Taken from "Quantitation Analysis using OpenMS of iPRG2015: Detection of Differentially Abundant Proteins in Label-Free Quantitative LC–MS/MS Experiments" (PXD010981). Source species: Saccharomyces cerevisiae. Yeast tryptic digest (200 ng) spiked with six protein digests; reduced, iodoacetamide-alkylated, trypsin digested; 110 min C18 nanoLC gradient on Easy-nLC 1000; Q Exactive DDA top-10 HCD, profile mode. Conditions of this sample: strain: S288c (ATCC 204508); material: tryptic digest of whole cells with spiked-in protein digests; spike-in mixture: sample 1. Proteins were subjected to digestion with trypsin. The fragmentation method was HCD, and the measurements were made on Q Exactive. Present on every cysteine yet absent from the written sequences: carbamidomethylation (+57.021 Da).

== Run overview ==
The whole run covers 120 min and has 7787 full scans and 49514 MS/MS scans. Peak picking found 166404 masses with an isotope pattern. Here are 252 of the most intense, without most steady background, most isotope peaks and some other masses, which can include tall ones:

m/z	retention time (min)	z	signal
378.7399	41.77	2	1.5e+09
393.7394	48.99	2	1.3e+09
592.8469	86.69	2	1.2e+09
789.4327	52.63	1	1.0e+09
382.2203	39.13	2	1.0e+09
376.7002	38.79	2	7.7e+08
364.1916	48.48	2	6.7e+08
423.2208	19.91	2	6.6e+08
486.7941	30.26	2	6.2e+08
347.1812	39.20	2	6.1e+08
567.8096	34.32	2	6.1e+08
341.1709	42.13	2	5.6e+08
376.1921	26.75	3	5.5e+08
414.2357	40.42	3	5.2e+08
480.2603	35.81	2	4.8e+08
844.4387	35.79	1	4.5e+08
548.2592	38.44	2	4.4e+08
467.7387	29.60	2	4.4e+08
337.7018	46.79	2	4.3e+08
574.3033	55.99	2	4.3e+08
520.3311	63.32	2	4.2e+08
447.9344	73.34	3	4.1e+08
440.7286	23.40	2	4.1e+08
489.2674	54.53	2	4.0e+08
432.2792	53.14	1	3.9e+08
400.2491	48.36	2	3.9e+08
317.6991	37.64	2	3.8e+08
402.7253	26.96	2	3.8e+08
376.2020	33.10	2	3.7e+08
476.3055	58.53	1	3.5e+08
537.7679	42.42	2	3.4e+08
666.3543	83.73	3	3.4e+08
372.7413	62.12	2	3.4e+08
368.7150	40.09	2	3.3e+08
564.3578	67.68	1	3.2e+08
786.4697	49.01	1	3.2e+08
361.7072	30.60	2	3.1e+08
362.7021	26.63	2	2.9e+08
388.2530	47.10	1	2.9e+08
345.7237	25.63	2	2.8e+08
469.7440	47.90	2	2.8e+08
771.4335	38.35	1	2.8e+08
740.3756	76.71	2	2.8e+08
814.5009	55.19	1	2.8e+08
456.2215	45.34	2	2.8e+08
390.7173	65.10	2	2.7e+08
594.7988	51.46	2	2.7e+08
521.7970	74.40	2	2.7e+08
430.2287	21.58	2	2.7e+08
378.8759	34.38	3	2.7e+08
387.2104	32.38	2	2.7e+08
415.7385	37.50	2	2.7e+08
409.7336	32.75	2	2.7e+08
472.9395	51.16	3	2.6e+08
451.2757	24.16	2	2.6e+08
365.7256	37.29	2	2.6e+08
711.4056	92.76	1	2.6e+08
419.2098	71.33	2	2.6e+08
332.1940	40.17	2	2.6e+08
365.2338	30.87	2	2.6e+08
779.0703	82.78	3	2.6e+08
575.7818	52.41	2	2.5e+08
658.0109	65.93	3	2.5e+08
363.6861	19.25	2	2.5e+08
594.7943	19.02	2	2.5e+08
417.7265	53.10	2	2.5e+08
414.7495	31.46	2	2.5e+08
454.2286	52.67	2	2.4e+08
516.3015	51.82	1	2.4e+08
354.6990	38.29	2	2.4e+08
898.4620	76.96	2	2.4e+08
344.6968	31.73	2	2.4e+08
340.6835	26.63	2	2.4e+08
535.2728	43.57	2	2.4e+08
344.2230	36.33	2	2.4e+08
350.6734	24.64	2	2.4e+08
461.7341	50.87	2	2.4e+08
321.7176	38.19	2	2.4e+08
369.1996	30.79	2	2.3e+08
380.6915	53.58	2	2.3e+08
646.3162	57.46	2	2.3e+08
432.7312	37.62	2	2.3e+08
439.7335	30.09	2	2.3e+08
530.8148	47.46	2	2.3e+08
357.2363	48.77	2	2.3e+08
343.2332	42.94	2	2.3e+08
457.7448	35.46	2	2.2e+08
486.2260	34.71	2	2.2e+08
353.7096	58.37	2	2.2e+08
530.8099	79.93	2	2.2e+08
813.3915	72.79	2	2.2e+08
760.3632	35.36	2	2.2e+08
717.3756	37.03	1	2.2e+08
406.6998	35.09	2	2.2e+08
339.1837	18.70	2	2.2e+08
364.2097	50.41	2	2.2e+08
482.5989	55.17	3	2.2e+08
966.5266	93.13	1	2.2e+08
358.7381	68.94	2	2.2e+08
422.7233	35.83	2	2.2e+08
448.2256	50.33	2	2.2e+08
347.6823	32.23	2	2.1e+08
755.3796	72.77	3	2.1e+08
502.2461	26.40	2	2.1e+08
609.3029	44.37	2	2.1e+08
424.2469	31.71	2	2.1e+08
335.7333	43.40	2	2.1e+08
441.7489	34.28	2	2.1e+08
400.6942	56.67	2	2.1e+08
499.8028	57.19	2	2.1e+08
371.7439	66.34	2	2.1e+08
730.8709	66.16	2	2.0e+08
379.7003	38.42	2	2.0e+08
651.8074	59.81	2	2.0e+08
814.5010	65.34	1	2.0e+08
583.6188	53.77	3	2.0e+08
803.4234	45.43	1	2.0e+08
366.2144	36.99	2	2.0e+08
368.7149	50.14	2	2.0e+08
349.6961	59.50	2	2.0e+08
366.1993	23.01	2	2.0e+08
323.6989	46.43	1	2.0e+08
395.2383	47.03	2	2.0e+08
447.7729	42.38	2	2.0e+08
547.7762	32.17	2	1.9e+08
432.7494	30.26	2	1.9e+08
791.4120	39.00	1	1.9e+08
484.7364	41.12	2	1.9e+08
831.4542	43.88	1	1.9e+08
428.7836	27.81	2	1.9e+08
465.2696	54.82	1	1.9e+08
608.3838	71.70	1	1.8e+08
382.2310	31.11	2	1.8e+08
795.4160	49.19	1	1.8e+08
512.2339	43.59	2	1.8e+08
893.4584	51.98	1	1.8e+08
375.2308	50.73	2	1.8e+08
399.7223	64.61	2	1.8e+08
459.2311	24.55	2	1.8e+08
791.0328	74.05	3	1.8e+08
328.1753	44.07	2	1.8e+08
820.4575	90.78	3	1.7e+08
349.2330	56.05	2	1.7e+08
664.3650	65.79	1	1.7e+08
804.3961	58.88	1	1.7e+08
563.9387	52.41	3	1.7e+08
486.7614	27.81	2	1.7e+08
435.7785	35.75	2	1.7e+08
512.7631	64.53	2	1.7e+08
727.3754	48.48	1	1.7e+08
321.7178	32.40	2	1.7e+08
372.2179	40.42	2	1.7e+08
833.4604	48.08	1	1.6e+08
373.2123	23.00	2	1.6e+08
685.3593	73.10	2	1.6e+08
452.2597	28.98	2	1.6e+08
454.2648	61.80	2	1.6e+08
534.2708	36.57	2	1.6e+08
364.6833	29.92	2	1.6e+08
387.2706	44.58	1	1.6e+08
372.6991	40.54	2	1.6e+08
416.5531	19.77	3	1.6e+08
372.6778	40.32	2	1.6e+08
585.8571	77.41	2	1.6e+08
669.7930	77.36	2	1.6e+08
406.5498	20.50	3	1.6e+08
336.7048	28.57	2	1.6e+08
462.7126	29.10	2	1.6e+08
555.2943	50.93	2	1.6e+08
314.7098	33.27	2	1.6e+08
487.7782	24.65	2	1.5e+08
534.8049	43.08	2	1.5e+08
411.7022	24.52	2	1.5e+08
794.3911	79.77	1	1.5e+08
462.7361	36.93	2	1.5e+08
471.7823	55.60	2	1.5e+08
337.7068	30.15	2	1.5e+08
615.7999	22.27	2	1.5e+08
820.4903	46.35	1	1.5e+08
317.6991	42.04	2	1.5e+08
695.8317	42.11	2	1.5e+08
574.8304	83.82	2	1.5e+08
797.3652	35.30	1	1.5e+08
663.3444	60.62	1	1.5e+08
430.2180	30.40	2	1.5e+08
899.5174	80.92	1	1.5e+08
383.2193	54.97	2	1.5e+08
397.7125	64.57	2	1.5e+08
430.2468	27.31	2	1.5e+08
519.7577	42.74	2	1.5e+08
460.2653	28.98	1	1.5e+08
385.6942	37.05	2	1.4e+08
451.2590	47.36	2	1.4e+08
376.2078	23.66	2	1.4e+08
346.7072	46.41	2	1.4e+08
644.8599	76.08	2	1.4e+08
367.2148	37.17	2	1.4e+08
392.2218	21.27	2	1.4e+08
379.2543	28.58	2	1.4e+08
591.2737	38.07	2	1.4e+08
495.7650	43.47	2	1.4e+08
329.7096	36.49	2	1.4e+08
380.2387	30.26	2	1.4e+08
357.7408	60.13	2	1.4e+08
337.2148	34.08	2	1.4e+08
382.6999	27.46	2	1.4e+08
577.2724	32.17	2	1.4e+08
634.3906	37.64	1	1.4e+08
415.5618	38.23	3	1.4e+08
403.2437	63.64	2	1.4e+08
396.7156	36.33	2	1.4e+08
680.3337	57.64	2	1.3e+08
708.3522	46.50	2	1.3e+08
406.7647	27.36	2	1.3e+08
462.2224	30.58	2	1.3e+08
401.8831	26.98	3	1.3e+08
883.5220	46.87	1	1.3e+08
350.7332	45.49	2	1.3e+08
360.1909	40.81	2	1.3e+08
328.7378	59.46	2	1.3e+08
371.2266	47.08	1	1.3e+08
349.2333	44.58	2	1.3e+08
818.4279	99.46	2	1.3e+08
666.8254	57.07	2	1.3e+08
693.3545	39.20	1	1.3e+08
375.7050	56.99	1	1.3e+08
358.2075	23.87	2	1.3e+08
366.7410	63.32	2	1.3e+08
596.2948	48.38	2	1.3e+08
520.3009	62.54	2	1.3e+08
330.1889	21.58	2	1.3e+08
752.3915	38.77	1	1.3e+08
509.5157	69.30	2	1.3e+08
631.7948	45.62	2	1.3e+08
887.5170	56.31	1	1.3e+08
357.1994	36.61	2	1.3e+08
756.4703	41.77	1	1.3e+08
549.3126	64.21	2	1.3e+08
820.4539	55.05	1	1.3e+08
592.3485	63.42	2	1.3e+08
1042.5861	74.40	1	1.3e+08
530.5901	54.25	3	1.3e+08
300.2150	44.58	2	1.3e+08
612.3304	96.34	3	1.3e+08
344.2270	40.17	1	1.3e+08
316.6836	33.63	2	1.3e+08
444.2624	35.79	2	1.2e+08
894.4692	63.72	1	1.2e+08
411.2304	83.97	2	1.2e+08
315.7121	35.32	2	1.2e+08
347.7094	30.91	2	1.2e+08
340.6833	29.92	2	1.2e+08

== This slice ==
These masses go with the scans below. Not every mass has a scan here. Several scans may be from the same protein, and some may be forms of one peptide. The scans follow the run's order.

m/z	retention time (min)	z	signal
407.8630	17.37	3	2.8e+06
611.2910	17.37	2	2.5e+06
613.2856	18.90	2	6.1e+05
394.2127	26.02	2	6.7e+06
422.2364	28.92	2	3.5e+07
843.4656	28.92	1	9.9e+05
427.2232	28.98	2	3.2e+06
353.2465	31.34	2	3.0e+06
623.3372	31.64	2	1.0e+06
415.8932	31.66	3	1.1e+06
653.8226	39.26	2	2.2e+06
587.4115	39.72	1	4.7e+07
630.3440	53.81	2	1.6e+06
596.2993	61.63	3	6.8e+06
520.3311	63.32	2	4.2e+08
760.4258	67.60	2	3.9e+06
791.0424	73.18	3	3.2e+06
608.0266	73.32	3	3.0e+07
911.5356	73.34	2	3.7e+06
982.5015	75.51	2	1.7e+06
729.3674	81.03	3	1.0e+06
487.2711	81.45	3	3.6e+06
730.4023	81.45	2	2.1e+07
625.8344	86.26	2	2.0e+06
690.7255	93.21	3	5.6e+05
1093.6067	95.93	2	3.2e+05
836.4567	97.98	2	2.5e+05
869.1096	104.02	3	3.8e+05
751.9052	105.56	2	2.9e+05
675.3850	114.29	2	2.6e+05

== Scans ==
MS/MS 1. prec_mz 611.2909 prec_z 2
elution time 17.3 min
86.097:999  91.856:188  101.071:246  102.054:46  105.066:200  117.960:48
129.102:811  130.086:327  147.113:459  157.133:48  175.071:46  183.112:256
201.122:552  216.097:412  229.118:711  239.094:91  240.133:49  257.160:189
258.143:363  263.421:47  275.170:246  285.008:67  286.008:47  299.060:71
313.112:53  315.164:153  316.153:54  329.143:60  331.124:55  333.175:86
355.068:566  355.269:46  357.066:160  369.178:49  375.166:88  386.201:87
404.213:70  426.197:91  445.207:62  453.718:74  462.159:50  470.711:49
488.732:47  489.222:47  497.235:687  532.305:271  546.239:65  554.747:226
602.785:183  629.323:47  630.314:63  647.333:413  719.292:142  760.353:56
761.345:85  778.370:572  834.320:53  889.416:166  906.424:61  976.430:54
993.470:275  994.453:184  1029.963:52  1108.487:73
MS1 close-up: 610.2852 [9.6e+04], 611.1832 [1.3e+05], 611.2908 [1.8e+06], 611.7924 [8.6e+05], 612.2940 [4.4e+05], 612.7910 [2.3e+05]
Interpretation: LDSQMDKEQK, probability 0.99
From: Translation initiation factor RLI1 (RLI1, Q03195)
What each peak is:
147.11  y1+
275.17  y2+
404.21  y3+
532.31  y4+
647.33  y5+
778.37  y6+
906.42  y7+
453.72  y7++
993.47  y8+
497.24  y8++
1108.49  y9+
554.75  y9++
229.12  b2+
316.15  b3+
129.10  y1-H2O+
130.09  y1-NH3+
257.16  y2-H2O+
258.14  y2-NH3+
386.20  y3-H2O+
629.32  y5-H2O+
630.31  y5-NH3+
315.16  y5-H2O++
760.35  y6-H2O+
761.35  y6-NH3+
889.42  y7-NH3+
445.21  y7-NH3++
976.43  y8-NH3+
546.24  y9-NH3++
426.20  b4-H2O+
201.12  a2+
602.79  precursor-NH3++
216.10  int. SQ
313.11  int. DSQ-H2O
331.12  int. DSQ
375.17  int. MDK
86.10  imm(L/I)
101.07  imm(Q)
102.05  imm(E)

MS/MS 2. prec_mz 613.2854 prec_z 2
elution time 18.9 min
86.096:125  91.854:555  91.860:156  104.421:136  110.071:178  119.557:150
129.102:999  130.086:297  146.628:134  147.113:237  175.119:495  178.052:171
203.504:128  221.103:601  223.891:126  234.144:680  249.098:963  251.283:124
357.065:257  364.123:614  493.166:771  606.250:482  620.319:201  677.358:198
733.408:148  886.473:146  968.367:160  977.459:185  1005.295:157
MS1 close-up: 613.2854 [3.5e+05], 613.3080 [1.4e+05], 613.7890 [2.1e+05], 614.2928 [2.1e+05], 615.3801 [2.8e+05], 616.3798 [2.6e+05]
Interpretation: (pyro)-QHDELKEESK, probability 0.99
From: Myosin-2 (MYO2, P19524)
What each peak is:
147.11  y1+
234.14  y2+
620.32  y5+
733.41  y6+
249.10  b2+
364.12  b3+
493.17  b4+
606.25  b5+
129.10  y1-H2O+
130.09  y1-NH3+
221.10  a2+
86.10  imm(L/I)
110.07  imm(H)

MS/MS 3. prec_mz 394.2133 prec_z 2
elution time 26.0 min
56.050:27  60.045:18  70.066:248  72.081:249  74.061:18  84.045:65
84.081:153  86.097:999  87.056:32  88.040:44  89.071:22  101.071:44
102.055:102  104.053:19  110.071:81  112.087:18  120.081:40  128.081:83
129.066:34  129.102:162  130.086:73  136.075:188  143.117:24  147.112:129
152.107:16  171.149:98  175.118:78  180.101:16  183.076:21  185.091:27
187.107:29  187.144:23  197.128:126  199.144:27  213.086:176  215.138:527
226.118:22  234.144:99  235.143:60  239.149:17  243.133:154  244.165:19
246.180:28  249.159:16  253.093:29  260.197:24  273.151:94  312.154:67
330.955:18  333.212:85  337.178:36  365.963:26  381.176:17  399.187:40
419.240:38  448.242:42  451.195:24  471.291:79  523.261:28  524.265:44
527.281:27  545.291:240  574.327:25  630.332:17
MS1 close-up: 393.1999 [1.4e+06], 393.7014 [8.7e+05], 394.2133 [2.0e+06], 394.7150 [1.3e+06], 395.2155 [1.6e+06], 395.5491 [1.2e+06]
Interpretation: LEPDVSK, probability 0.95
From: Copper chaperone ATX1 (ATX1, P38636)
What each peak is:
147.11  y1+
234.14  y2+
333.21  y3+
448.24  y4+
545.29  y5+
273.15  y5++
243.13  b2+
129.10  y1-H2O+
130.09  y1-NH3+
527.28  y5-H2O+
215.14  a2+
185.09  int. PD-CO
187.11  int. VS
213.09  int. PD
312.15  int. PDV
399.19  int. PDVS
60.05  imm(S)
70.07  imm(P)
72.08  imm(V)
84.05  imm(E-H2O)
84.08  imm(K-NH3)
86.10  imm(L/I)
88.04  imm(D)
102.06  imm(E)

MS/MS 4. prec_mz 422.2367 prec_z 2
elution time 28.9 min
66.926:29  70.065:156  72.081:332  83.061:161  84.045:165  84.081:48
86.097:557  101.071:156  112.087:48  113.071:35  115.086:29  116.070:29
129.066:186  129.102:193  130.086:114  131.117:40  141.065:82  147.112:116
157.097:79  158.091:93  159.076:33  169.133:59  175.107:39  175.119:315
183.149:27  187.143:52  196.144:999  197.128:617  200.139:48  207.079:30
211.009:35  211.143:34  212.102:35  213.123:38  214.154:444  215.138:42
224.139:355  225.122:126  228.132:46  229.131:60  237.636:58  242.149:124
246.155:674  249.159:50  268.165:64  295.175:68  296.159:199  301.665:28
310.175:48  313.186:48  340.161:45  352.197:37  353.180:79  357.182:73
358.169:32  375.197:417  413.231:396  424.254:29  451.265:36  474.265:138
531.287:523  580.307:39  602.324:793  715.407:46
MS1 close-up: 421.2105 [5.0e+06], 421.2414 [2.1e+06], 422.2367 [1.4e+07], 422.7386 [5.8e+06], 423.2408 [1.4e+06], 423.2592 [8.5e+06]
Interpretation: QLAGVEAR, probability 0.99
From: Importin subunit beta-4 (KAP123, P40069)
What each peak is:
175.12  y1+
246.16  y2+
375.20  y3+
474.27  y4+
237.64  y4++
531.29  y5+
602.32  y6+
301.67  y6++
715.41  y7+
242.15  b2+
313.19  b3+
158.09  y1-NH3+
229.13  y2-NH3+
358.17  y3-NH3+
224.14  b2-H2O+
225.12  b2-NH3+
295.18  b3-H2O+
296.16  b3-NH3+
352.20  b4-H2O+
353.18  b4-NH3+
451.27  b5-H2O+
580.31  b6-H2O+
101.07  a1+
214.15  a2+
413.23  precursor-H2O++
129.07  int. AG
129.10  int. GV-CO
157.10  int. GV
228.13  int. AGV
72.08  imm(V)
84.05  imm(E-H2O)
86.10  imm(L/I)
112.09  imm(R-NH3)

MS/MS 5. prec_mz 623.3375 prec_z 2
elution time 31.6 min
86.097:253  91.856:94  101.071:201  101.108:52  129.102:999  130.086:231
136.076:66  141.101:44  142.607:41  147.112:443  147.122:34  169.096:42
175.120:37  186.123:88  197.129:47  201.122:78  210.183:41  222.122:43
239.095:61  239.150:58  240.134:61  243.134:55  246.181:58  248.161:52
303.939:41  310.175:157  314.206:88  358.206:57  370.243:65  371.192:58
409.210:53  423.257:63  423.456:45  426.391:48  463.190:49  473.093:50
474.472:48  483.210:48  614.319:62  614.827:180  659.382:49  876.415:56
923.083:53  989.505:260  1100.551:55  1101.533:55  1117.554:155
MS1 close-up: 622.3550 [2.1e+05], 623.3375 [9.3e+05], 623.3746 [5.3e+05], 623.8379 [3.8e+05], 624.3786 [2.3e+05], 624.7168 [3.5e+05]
Interpretation: KQLEELEQTK, probability 0.99
From: Myosin-2 (MYO2, P19524)
What each peak is:
147.11  y1+
248.16  y2+
876.42  y7+
989.51  y8+
1117.55  y9+
370.24  b3+
129.10  y1-H2O+
130.09  y1-NH3+
358.21  y3-H2O+
1100.55  y9-NH3+
239.15  b2-H2O+
240.13  b2-NH3+
101.11  a1+
614.32  precursor-H2O++
614.83  precursor-NH3++
371.19  int. QLE
86.10  imm(L/I)
101.07  imm(Q)

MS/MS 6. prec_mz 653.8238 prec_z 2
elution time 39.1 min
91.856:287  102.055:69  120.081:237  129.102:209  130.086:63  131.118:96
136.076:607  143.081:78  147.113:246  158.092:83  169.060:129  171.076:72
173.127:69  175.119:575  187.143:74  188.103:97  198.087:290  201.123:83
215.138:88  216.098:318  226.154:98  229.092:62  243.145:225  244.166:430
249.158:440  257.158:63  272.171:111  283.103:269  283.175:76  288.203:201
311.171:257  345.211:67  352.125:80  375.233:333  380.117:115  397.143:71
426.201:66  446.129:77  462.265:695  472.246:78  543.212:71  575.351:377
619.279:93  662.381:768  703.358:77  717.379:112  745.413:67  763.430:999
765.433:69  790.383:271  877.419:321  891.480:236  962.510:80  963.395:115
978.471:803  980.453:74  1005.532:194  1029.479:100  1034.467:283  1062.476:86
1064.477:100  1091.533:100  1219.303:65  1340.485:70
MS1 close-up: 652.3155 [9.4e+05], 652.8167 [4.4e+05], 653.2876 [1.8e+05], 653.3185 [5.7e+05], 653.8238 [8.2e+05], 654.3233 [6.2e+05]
Interpretation: NTITSSTAMQPR, probability 0.98
From: Uncharacterized protein YEL043W (YEL043W, P32618)
What each peak is:
175.12  y1+
272.17  y2+
703.36  y6+
790.38  y7+
877.42  y8+
978.47  y9+
1091.53  y10+
216.10  b2+
158.09  y1-NH3+
198.09  b2-H2O+
311.17  b3-H2O+
188.10  a2+
Further peaks fit a co-eluting peptide: EGNNQTSLSSIR (2+, m/z 653.32): y2+ 288.20, y3+ 375.23, y4+ 462.27, b5+ 543.21, y5+ 575.35, y6+ 662.38, y7+ 763.43, y9+ 1005.53

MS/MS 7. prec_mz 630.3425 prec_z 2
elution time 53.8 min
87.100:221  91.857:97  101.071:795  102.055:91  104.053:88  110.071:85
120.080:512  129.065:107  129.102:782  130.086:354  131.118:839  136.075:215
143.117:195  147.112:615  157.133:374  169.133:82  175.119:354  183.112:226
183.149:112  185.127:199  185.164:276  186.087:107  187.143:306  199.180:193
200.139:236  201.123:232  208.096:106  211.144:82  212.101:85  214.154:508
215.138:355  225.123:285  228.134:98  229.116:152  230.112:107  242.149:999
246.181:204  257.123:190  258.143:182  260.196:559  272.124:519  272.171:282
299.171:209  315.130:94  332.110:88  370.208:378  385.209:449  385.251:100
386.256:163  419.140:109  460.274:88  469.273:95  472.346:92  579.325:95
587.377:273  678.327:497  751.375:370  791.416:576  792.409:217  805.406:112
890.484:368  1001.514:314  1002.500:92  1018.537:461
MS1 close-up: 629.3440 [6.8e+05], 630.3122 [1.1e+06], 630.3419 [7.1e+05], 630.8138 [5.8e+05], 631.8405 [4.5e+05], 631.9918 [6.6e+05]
Interpretation: LQQVLSSEDIK, probability 0.99
From: Inner kinetochore subunit MHF1 (MHF1, Q3E835)
What each peak is:
147.11  y1+
260.20  y2+
678.33  y6+
791.42  y7+
890.48  y8+
1018.54  y9+
242.15  b2+
370.21  b3+
469.27  b4+
129.10  y1-H2O+
130.09  y1-NH3+
1001.51  y9-NH3+
225.12  b2-NH3+
214.15  a2+
332.11  int. SED
419.14  int. SSED
101.07  imm(Q)
102.06  imm(E)

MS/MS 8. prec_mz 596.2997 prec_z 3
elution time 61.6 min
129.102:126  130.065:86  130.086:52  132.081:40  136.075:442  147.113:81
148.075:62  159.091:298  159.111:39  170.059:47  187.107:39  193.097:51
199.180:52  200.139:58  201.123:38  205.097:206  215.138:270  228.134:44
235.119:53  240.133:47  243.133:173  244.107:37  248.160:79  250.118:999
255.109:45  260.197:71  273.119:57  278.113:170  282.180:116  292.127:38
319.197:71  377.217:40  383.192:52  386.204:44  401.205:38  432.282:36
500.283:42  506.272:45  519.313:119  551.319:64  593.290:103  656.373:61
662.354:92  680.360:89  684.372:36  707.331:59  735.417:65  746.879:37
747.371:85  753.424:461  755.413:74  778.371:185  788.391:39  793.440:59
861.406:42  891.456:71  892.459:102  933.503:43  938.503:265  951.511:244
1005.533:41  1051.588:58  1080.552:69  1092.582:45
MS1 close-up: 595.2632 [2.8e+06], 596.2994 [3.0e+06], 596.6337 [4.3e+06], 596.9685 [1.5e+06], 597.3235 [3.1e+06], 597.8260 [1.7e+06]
Interpretation: unassigned

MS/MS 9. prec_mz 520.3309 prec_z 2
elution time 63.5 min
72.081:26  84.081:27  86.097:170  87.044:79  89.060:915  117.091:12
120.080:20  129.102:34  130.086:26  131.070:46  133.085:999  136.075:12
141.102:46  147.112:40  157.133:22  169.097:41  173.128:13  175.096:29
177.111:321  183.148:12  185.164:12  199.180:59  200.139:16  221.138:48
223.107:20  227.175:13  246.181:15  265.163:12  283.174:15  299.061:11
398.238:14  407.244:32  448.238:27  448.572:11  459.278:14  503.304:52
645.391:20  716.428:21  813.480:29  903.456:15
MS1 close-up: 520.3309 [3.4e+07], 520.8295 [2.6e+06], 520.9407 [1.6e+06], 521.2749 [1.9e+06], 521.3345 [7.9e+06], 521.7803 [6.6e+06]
Interpretation: IIPATINGLK, probability 0.90
From: Importin subunit beta-4 (KAP123, P40069)
What each peak is:
147.11  y1+
645.39  y6+
716.43  y7+
813.48  y8+
407.24  y8++
227.18  b2+
129.10  y1-H2O+
130.09  y1-NH3+
398.24  y8-H2O++
199.18  a2+
84.08  imm(K-NH3)
86.10  imm(L/I)

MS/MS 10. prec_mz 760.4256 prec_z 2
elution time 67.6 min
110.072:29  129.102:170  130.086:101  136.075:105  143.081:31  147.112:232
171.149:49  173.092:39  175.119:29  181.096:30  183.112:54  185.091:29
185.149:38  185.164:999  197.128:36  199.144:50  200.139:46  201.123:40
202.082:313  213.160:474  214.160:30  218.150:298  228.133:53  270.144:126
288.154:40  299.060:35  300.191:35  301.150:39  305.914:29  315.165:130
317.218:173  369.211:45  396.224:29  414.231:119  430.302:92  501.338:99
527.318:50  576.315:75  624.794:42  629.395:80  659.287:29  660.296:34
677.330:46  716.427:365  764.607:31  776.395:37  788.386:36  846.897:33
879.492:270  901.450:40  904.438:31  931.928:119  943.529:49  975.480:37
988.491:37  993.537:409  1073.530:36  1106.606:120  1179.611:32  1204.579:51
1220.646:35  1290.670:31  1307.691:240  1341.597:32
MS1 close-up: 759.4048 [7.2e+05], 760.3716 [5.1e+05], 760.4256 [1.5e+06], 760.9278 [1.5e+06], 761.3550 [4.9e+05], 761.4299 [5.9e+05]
Interpretation: IVSNLNYSQALVAK, probability 0.99
From: Myosin-2 (MYO2, P19524)
What each peak is:
147.11  y1+
218.15  y2+
317.22  y3+
430.30  y4+
501.34  y5+
629.40  y6+
716.43  y7+
879.49  y8+
993.54  y9+
1106.61  y10+
1220.65  y11+
1307.69  y12+
213.16  b2+
300.19  b3+
414.23  b4+
527.32  b5+
129.10  y1-H2O+
130.09  y1-NH3+
200.14  y2-H2O+
201.12  y2-NH3+
1290.67  y12-NH3+
396.22  b4-H2O+
1073.53  b10-NH3+
185.16  a2+
202.08  int. SN
228.13  int. NL
301.15  int. VSN
315.17  int. SNL
136.08  imm(Y)

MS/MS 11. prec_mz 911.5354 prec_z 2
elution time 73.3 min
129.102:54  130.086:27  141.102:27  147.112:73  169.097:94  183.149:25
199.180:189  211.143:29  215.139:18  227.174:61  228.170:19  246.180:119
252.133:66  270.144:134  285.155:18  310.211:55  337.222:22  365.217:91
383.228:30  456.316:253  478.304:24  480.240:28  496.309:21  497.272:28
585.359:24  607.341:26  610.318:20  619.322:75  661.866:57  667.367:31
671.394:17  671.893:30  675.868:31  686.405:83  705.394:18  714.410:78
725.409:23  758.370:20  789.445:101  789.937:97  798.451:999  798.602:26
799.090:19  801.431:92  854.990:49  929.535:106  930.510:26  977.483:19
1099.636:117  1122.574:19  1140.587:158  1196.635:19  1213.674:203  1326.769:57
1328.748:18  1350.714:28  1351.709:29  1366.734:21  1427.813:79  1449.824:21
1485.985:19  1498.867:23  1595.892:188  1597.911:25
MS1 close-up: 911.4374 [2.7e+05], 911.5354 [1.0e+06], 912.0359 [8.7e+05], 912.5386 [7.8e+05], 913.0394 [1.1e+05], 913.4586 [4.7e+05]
Relative to scan 9, the neutral mass is about 782.41 Da heavier. Shared peaks include scan 9's b2+ and y1+. Moved by the same mass, divided by the ion's charge: that scan's y6+ to 1427.81 (y13+ here), y8+ to 1595.89 (y15+ here), y8++ to 798.45 (y15++ here).
Interpretation: IIPATINGLKDTEPIVK, probability 0.99
From: Importin subunit beta-4 (KAP123, P40069)
What each peak is:
147.11  y1+
246.18  y2+
456.32  y4+
585.36  y5+
686.41  y6+
801.43  y7+
929.54  y8+
1099.64  y10+
1213.67  y11+
607.34  y11++
1326.77  y12+
1427.81  y13+
714.41  y13++
1595.89  y15+
798.45  y15++
854.99  y16++
227.17  b2+
496.31  b5+
129.10  y1-H2O+
130.09  y1-NH3+
228.17  y2-H2O+
1196.64  y11-NH3+
705.39  y13-H2O++
789.45  y15-H2O++
789.94  y15-NH3++
478.30  b5-H2O+
199.18  a2+
141.10  int. PA-CO
169.10  int. PA
183.15  int. IP-CO
211.14  int. IP
215.14  int. TI
252.13  int. PAT-H2O
270.14  int. PAT
285.16  int. ING
310.21  int. PIV
383.23  int. IPAT
497.27  int. PATIN

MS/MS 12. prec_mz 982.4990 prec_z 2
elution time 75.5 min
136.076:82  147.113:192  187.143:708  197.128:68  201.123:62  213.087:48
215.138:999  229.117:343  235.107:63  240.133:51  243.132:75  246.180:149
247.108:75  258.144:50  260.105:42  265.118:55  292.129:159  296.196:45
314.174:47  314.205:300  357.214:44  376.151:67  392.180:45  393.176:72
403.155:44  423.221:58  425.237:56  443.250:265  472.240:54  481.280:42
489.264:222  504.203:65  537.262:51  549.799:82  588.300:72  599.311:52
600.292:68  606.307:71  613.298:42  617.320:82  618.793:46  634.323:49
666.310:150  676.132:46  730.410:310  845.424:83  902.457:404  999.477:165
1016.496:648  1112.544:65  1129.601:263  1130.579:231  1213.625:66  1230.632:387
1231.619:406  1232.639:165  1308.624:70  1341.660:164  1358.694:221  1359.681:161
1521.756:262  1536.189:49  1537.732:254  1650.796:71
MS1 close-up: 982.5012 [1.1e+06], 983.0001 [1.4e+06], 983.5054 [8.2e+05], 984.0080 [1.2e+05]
Interpretation: TLVEYQTLNGDLQNEVK, probability 0.99
From: Myosin-2 (MYO2, P19524)
What each peak is:
147.11  y1+
246.18  y2+
489.26  y4+
617.32  y5+
730.41  y6+
845.42  y7+
902.46  y8+
1016.50  y9+
1129.60  y10+
1230.63  y11+
1358.69  y12+
1521.76  y13+
1650.80  y14+
215.14  b2+
314.21  b3+
443.25  b4+
606.31  b5+
357.21  y3-H2O+
472.24  y4-NH3+
599.31  y5-H2O+
600.29  y5-NH3+
999.48  y9-NH3+
1112.54  y10-NH3+
1213.63  y11-NH3+
1341.66  y12-NH3+
197.13  b2-H2O+
296.20  b3-H2O+
425.24  b4-H2O+
588.30  b5-H2O+
187.14  a2+
201.12  int. VE-CO
229.12  int. VE
292.13  int. YQ
392.18  int. VEY
393.18  int. YQT
136.08  imm(Y)

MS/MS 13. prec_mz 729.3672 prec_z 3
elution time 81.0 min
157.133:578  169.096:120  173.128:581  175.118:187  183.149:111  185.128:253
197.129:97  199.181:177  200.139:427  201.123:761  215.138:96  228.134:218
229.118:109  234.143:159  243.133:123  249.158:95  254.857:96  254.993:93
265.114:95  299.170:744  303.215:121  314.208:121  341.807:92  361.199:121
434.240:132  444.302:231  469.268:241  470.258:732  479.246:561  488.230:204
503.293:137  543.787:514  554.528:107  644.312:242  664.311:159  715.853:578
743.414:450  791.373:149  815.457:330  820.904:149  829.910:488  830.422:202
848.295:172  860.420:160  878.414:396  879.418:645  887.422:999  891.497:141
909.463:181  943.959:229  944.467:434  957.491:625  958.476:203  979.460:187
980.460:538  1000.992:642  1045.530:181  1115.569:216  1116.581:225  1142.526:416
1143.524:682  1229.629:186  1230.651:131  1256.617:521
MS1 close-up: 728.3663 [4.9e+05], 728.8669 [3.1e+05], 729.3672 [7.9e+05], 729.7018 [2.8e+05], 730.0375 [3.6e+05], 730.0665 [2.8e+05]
Interpretation: AINIDEVSQEPMLDADRLR isolated at M+1, probability 0.90
From: Exocyst complex component SEC8 (SEC8, P32855)
What each peak is:
175.12  y1+
444.30  y3+
543.79  y9++
715.85  y12++
829.91  y14++
887.42  y15++
943.96  y16++
1000.99  y17++
185.13  b2+
299.17  b3+
820.90  y14-H2O++
878.41  y15-H2O++
157.13  a2+
944.47  y16++ M+1

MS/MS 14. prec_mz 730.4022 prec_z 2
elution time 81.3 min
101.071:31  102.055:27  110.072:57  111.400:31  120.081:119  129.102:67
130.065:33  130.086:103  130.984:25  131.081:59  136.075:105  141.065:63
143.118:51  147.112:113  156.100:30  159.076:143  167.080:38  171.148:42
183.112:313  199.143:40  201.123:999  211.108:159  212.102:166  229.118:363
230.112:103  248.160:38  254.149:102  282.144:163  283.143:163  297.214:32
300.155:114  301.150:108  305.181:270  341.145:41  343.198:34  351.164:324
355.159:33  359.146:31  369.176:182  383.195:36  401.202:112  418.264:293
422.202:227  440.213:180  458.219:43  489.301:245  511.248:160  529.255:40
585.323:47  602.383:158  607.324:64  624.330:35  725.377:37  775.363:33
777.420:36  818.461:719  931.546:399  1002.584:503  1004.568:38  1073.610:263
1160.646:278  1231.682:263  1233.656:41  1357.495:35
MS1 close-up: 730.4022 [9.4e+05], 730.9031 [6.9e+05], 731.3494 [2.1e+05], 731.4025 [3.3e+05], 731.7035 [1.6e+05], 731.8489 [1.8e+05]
Interpretation: EVASAALSELALGTK, probability 0.99
From: Importin subunit beta-4 (KAP123, P40069)
What each peak is:
147.11  y1+
248.16  y2+
305.18  y3+
418.26  y4+
489.30  y5+
602.38  y6+
818.46  y8+
931.55  y9+
1002.58  y10+
1073.61  y11+
1160.65  y12+
1231.68  y13+
229.12  b2+
300.16  b3+
458.22  b5+
529.26  b6+
129.10  y1-H2O+
130.09  y1-NH3+
211.11  b2-H2O+
282.14  b3-H2O+
369.18  b4-H2O+
440.21  b5-H2O+
511.25  b6-H2O+
624.33  b7-H2O+
102.06  a1+
201.12  a2+
131.08  int. AS-CO
141.07  int. AS-H2O
159.08  int. AS
212.10  int. ASA-H2O
230.11  int. ASA
301.15  int. ASAA
343.20  int. SAAL
401.20  int. ALSE

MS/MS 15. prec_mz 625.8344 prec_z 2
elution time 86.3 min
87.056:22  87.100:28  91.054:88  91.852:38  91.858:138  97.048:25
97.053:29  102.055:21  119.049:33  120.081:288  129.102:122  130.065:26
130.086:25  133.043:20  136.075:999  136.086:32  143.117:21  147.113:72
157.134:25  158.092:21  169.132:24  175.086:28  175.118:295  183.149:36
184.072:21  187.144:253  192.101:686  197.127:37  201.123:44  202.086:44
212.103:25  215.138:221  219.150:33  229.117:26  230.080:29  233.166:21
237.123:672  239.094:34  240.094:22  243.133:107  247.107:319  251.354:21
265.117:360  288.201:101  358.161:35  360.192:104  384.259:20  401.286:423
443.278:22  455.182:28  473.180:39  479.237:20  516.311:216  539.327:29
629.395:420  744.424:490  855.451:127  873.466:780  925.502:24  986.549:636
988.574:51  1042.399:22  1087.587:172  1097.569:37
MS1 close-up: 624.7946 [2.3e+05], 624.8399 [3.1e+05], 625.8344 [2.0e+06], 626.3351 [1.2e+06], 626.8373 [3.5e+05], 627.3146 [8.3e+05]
Interpretation: YTIEDIDILR, probability 0.99
From: Myosin-2 (MYO2, P19524)
What each peak is:
175.12  y1+
288.20  y2+
401.29  y3+
516.31  y4+
629.40  y5+
744.42  y6+
873.47  y7+
986.55  y8+
1087.59  y9+
265.12  b2+
158.09  y1-NH3+
384.26  y3-NH3+
855.45  y7-H2O+
247.11  b2-H2O+
360.19  b3-H2O+
237.12  a2+
187.14  int. TI-CO
197.13  int. TI-H2O
201.12  int. DI-CO
215.14  int. TI
229.12  int. DI
243.13  int. IE
358.16  int. IED
102.06  imm(E)
136.08  imm(Y)

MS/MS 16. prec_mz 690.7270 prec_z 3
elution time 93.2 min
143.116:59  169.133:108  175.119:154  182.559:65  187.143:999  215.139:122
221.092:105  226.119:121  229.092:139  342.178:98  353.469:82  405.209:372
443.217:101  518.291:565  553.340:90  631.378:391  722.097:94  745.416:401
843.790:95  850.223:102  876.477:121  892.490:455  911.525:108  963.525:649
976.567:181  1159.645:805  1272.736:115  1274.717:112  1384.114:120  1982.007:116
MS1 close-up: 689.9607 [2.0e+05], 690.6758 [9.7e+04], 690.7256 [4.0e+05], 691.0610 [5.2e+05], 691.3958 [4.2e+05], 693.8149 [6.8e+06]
Interpretation: TINNINKLPVAFNIITER, probability 0.99
From: Exocyst complex component SEC8 (SEC8, P32855)
What each peak is:
175.12  y1+
405.21  y3+
518.29  y4+
631.38  y5+
745.42  y6+
892.49  y7+
963.53  y8+
1159.65  y10+
1272.74  y11+
215.14  b2+
443.22  b4+
911.53  b8+
187.14  a2+
229.09  int. NN
342.18  int. INN

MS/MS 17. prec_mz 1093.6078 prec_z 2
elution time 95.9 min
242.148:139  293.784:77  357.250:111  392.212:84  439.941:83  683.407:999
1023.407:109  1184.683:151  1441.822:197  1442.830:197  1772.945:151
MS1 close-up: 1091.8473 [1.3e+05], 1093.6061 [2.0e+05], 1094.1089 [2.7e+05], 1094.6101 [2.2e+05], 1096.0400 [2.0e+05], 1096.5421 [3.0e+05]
Interpretation: LQTAMSLGTVTTSVLPQTPLK, probability 0.90
From: Myosin-2 (MYO2, P19524)
What each peak is:
357.25  y3+
683.41  y6+
1184.68  y11+
1441.82  y14+
242.15  b2+
1442.83  y14+ M+1

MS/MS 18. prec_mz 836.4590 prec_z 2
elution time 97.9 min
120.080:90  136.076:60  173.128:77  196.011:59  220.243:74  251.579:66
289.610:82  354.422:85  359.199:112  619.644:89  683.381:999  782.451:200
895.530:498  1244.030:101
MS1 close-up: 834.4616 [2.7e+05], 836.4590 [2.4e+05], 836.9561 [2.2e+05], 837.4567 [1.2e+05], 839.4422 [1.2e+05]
Interpretation: ISSDFNLLVPNLSPR, probability 0.90
From: Uncharacterized protein YEL043W (YEL043W, P32618)
What each peak is:
359.20  y3+
683.38  y6+
782.45  y7+
895.53  y8+
173.13  a2+
120.08  imm(F)

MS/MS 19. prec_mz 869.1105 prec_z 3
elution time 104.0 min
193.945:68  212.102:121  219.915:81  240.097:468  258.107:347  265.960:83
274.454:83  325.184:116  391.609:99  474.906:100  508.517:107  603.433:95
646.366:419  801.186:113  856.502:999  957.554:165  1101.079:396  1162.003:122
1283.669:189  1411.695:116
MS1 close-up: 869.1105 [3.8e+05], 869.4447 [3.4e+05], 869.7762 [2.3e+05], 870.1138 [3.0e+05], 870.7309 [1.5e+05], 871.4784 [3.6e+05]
Interpretation: EQFPNLQSHLQYYTPLPFLNR, probability 0.90
From: Regulator of calcineurin 2 (RCN2, Q12044)
What each peak is:
646.37  y5+
856.50  y7+
957.55  y8+
1283.67  y10+
1101.08  y18++
258.11  b2+
240.10  b2-H2O+
212.10  int. PN
325.18  int. PNL

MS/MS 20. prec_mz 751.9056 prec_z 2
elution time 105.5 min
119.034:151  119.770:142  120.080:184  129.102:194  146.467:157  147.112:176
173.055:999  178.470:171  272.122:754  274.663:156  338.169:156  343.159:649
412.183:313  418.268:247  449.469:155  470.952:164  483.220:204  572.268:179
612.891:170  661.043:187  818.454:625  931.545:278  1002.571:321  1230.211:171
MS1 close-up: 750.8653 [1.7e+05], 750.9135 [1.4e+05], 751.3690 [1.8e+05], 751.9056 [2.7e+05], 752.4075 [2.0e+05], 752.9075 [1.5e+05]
Relative to scan 14, this peptide measures about 43.01 Da heavier. Shared peaks include scan 14's y1+, y4+, y8+, y9+ and y10+. Shifted by that mass: that scan's b2+ to 272.12, b3+ to 343.16, b6+ to 572.27.
Interpretation: (carb)-EVASAALSELALGTK, probability 0.90
From: Importin subunit beta-4 (KAP123, P40069)
What each peak is:
147.11  y1+
418.27  y4+
818.45  y8+
931.55  y9+
1002.57  y10+
173.06  b1+
272.12  b2+
343.16  b3+
572.27  b6+
129.10  y1-H2O+
412.18  b4-H2O+
483.22  b5-H2O+

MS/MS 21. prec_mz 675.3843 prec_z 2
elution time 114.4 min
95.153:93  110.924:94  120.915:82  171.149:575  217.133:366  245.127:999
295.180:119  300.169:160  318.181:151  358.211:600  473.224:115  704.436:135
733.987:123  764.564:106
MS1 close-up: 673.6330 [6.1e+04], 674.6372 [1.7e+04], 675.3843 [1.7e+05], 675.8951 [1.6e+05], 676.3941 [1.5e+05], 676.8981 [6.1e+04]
Interpretation: unidentified

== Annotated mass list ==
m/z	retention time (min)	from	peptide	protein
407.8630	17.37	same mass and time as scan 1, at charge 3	LDSQMDKEQK	RLI1
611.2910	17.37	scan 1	LDSQMDKEQK	RLI1
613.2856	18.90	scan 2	(pyro)-QHDELKEESK	MYO2
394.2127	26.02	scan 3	LEPDVSK	ATX1
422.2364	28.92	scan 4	QLAGVEAR	KAP123
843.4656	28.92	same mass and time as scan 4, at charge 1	QLAGVEAR	KAP123
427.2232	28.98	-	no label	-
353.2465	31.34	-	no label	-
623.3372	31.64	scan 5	KQLEELEQTK	MYO2
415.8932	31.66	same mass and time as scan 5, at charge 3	KQLEELEQTK	MYO2
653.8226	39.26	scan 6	NTITSSTAMQPR	YEL043W
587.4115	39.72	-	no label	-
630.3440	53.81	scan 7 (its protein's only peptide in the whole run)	LQQVLSSEDIK	MHF1 (rests on one peptide)
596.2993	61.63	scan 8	no label	-
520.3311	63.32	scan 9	IIPATINGLK	KAP123
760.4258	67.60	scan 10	IVSNLNYSQALVAK	MYO2
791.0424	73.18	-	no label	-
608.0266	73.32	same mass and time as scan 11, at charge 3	IIPATINGLKDTEPIVK	KAP123
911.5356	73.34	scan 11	IIPATINGLKDTEPIVK	KAP123
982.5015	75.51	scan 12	TLVEYQTLNGDLQNEVK	MYO2
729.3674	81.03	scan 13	AINIDEVSQEPMLDADRLR isolated at M+1	SEC8
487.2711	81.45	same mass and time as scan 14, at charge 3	EVASAALSELALGTK	KAP123
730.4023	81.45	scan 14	EVASAALSELALGTK	KAP123
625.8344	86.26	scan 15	YTIEDIDILR	MYO2
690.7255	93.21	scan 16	TINNINKLPVAFNIITER	SEC8
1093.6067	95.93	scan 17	LQTAMSLGTVTTSVLPQTPLK	MYO2
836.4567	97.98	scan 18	ISSDFNLLVPNLSPR	YEL043W
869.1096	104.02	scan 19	EQFPNLQSHLQYYTPLPFLNR	RCN2
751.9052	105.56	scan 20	(carb)-EVASAALSELALGTK	KAP123
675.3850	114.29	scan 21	no label	-

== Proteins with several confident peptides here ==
- Scans 2, 5, 10, 12, 15 and 17: 6 peptides of Myosin-2 (MYO2, P19524). These scans cover residues 395-408, 1034-1053, 1055-1071, 1080-1100 and 1451-1460 of its 1574 residues.
- Scans 4, 9, 11, 14 and 20: 4 peptides of Importin subunit beta-4 (KAP123, P40069). These scans cover residues 57-64, 398-414 and 667-681 of its 1113 residues.
- Scans 6 and 18: 2 peptides of Uncharacterized protein YEL043W (YEL043W, P32618). These scans cover residues 153-164 and 790-804 of its 956 residues.
- Scans 13 and 16: 2 peptides of Exocyst complex component SEC8 (SEC8, P32855). These scans cover residues 332-349 and 769-787 of its 1065 residues.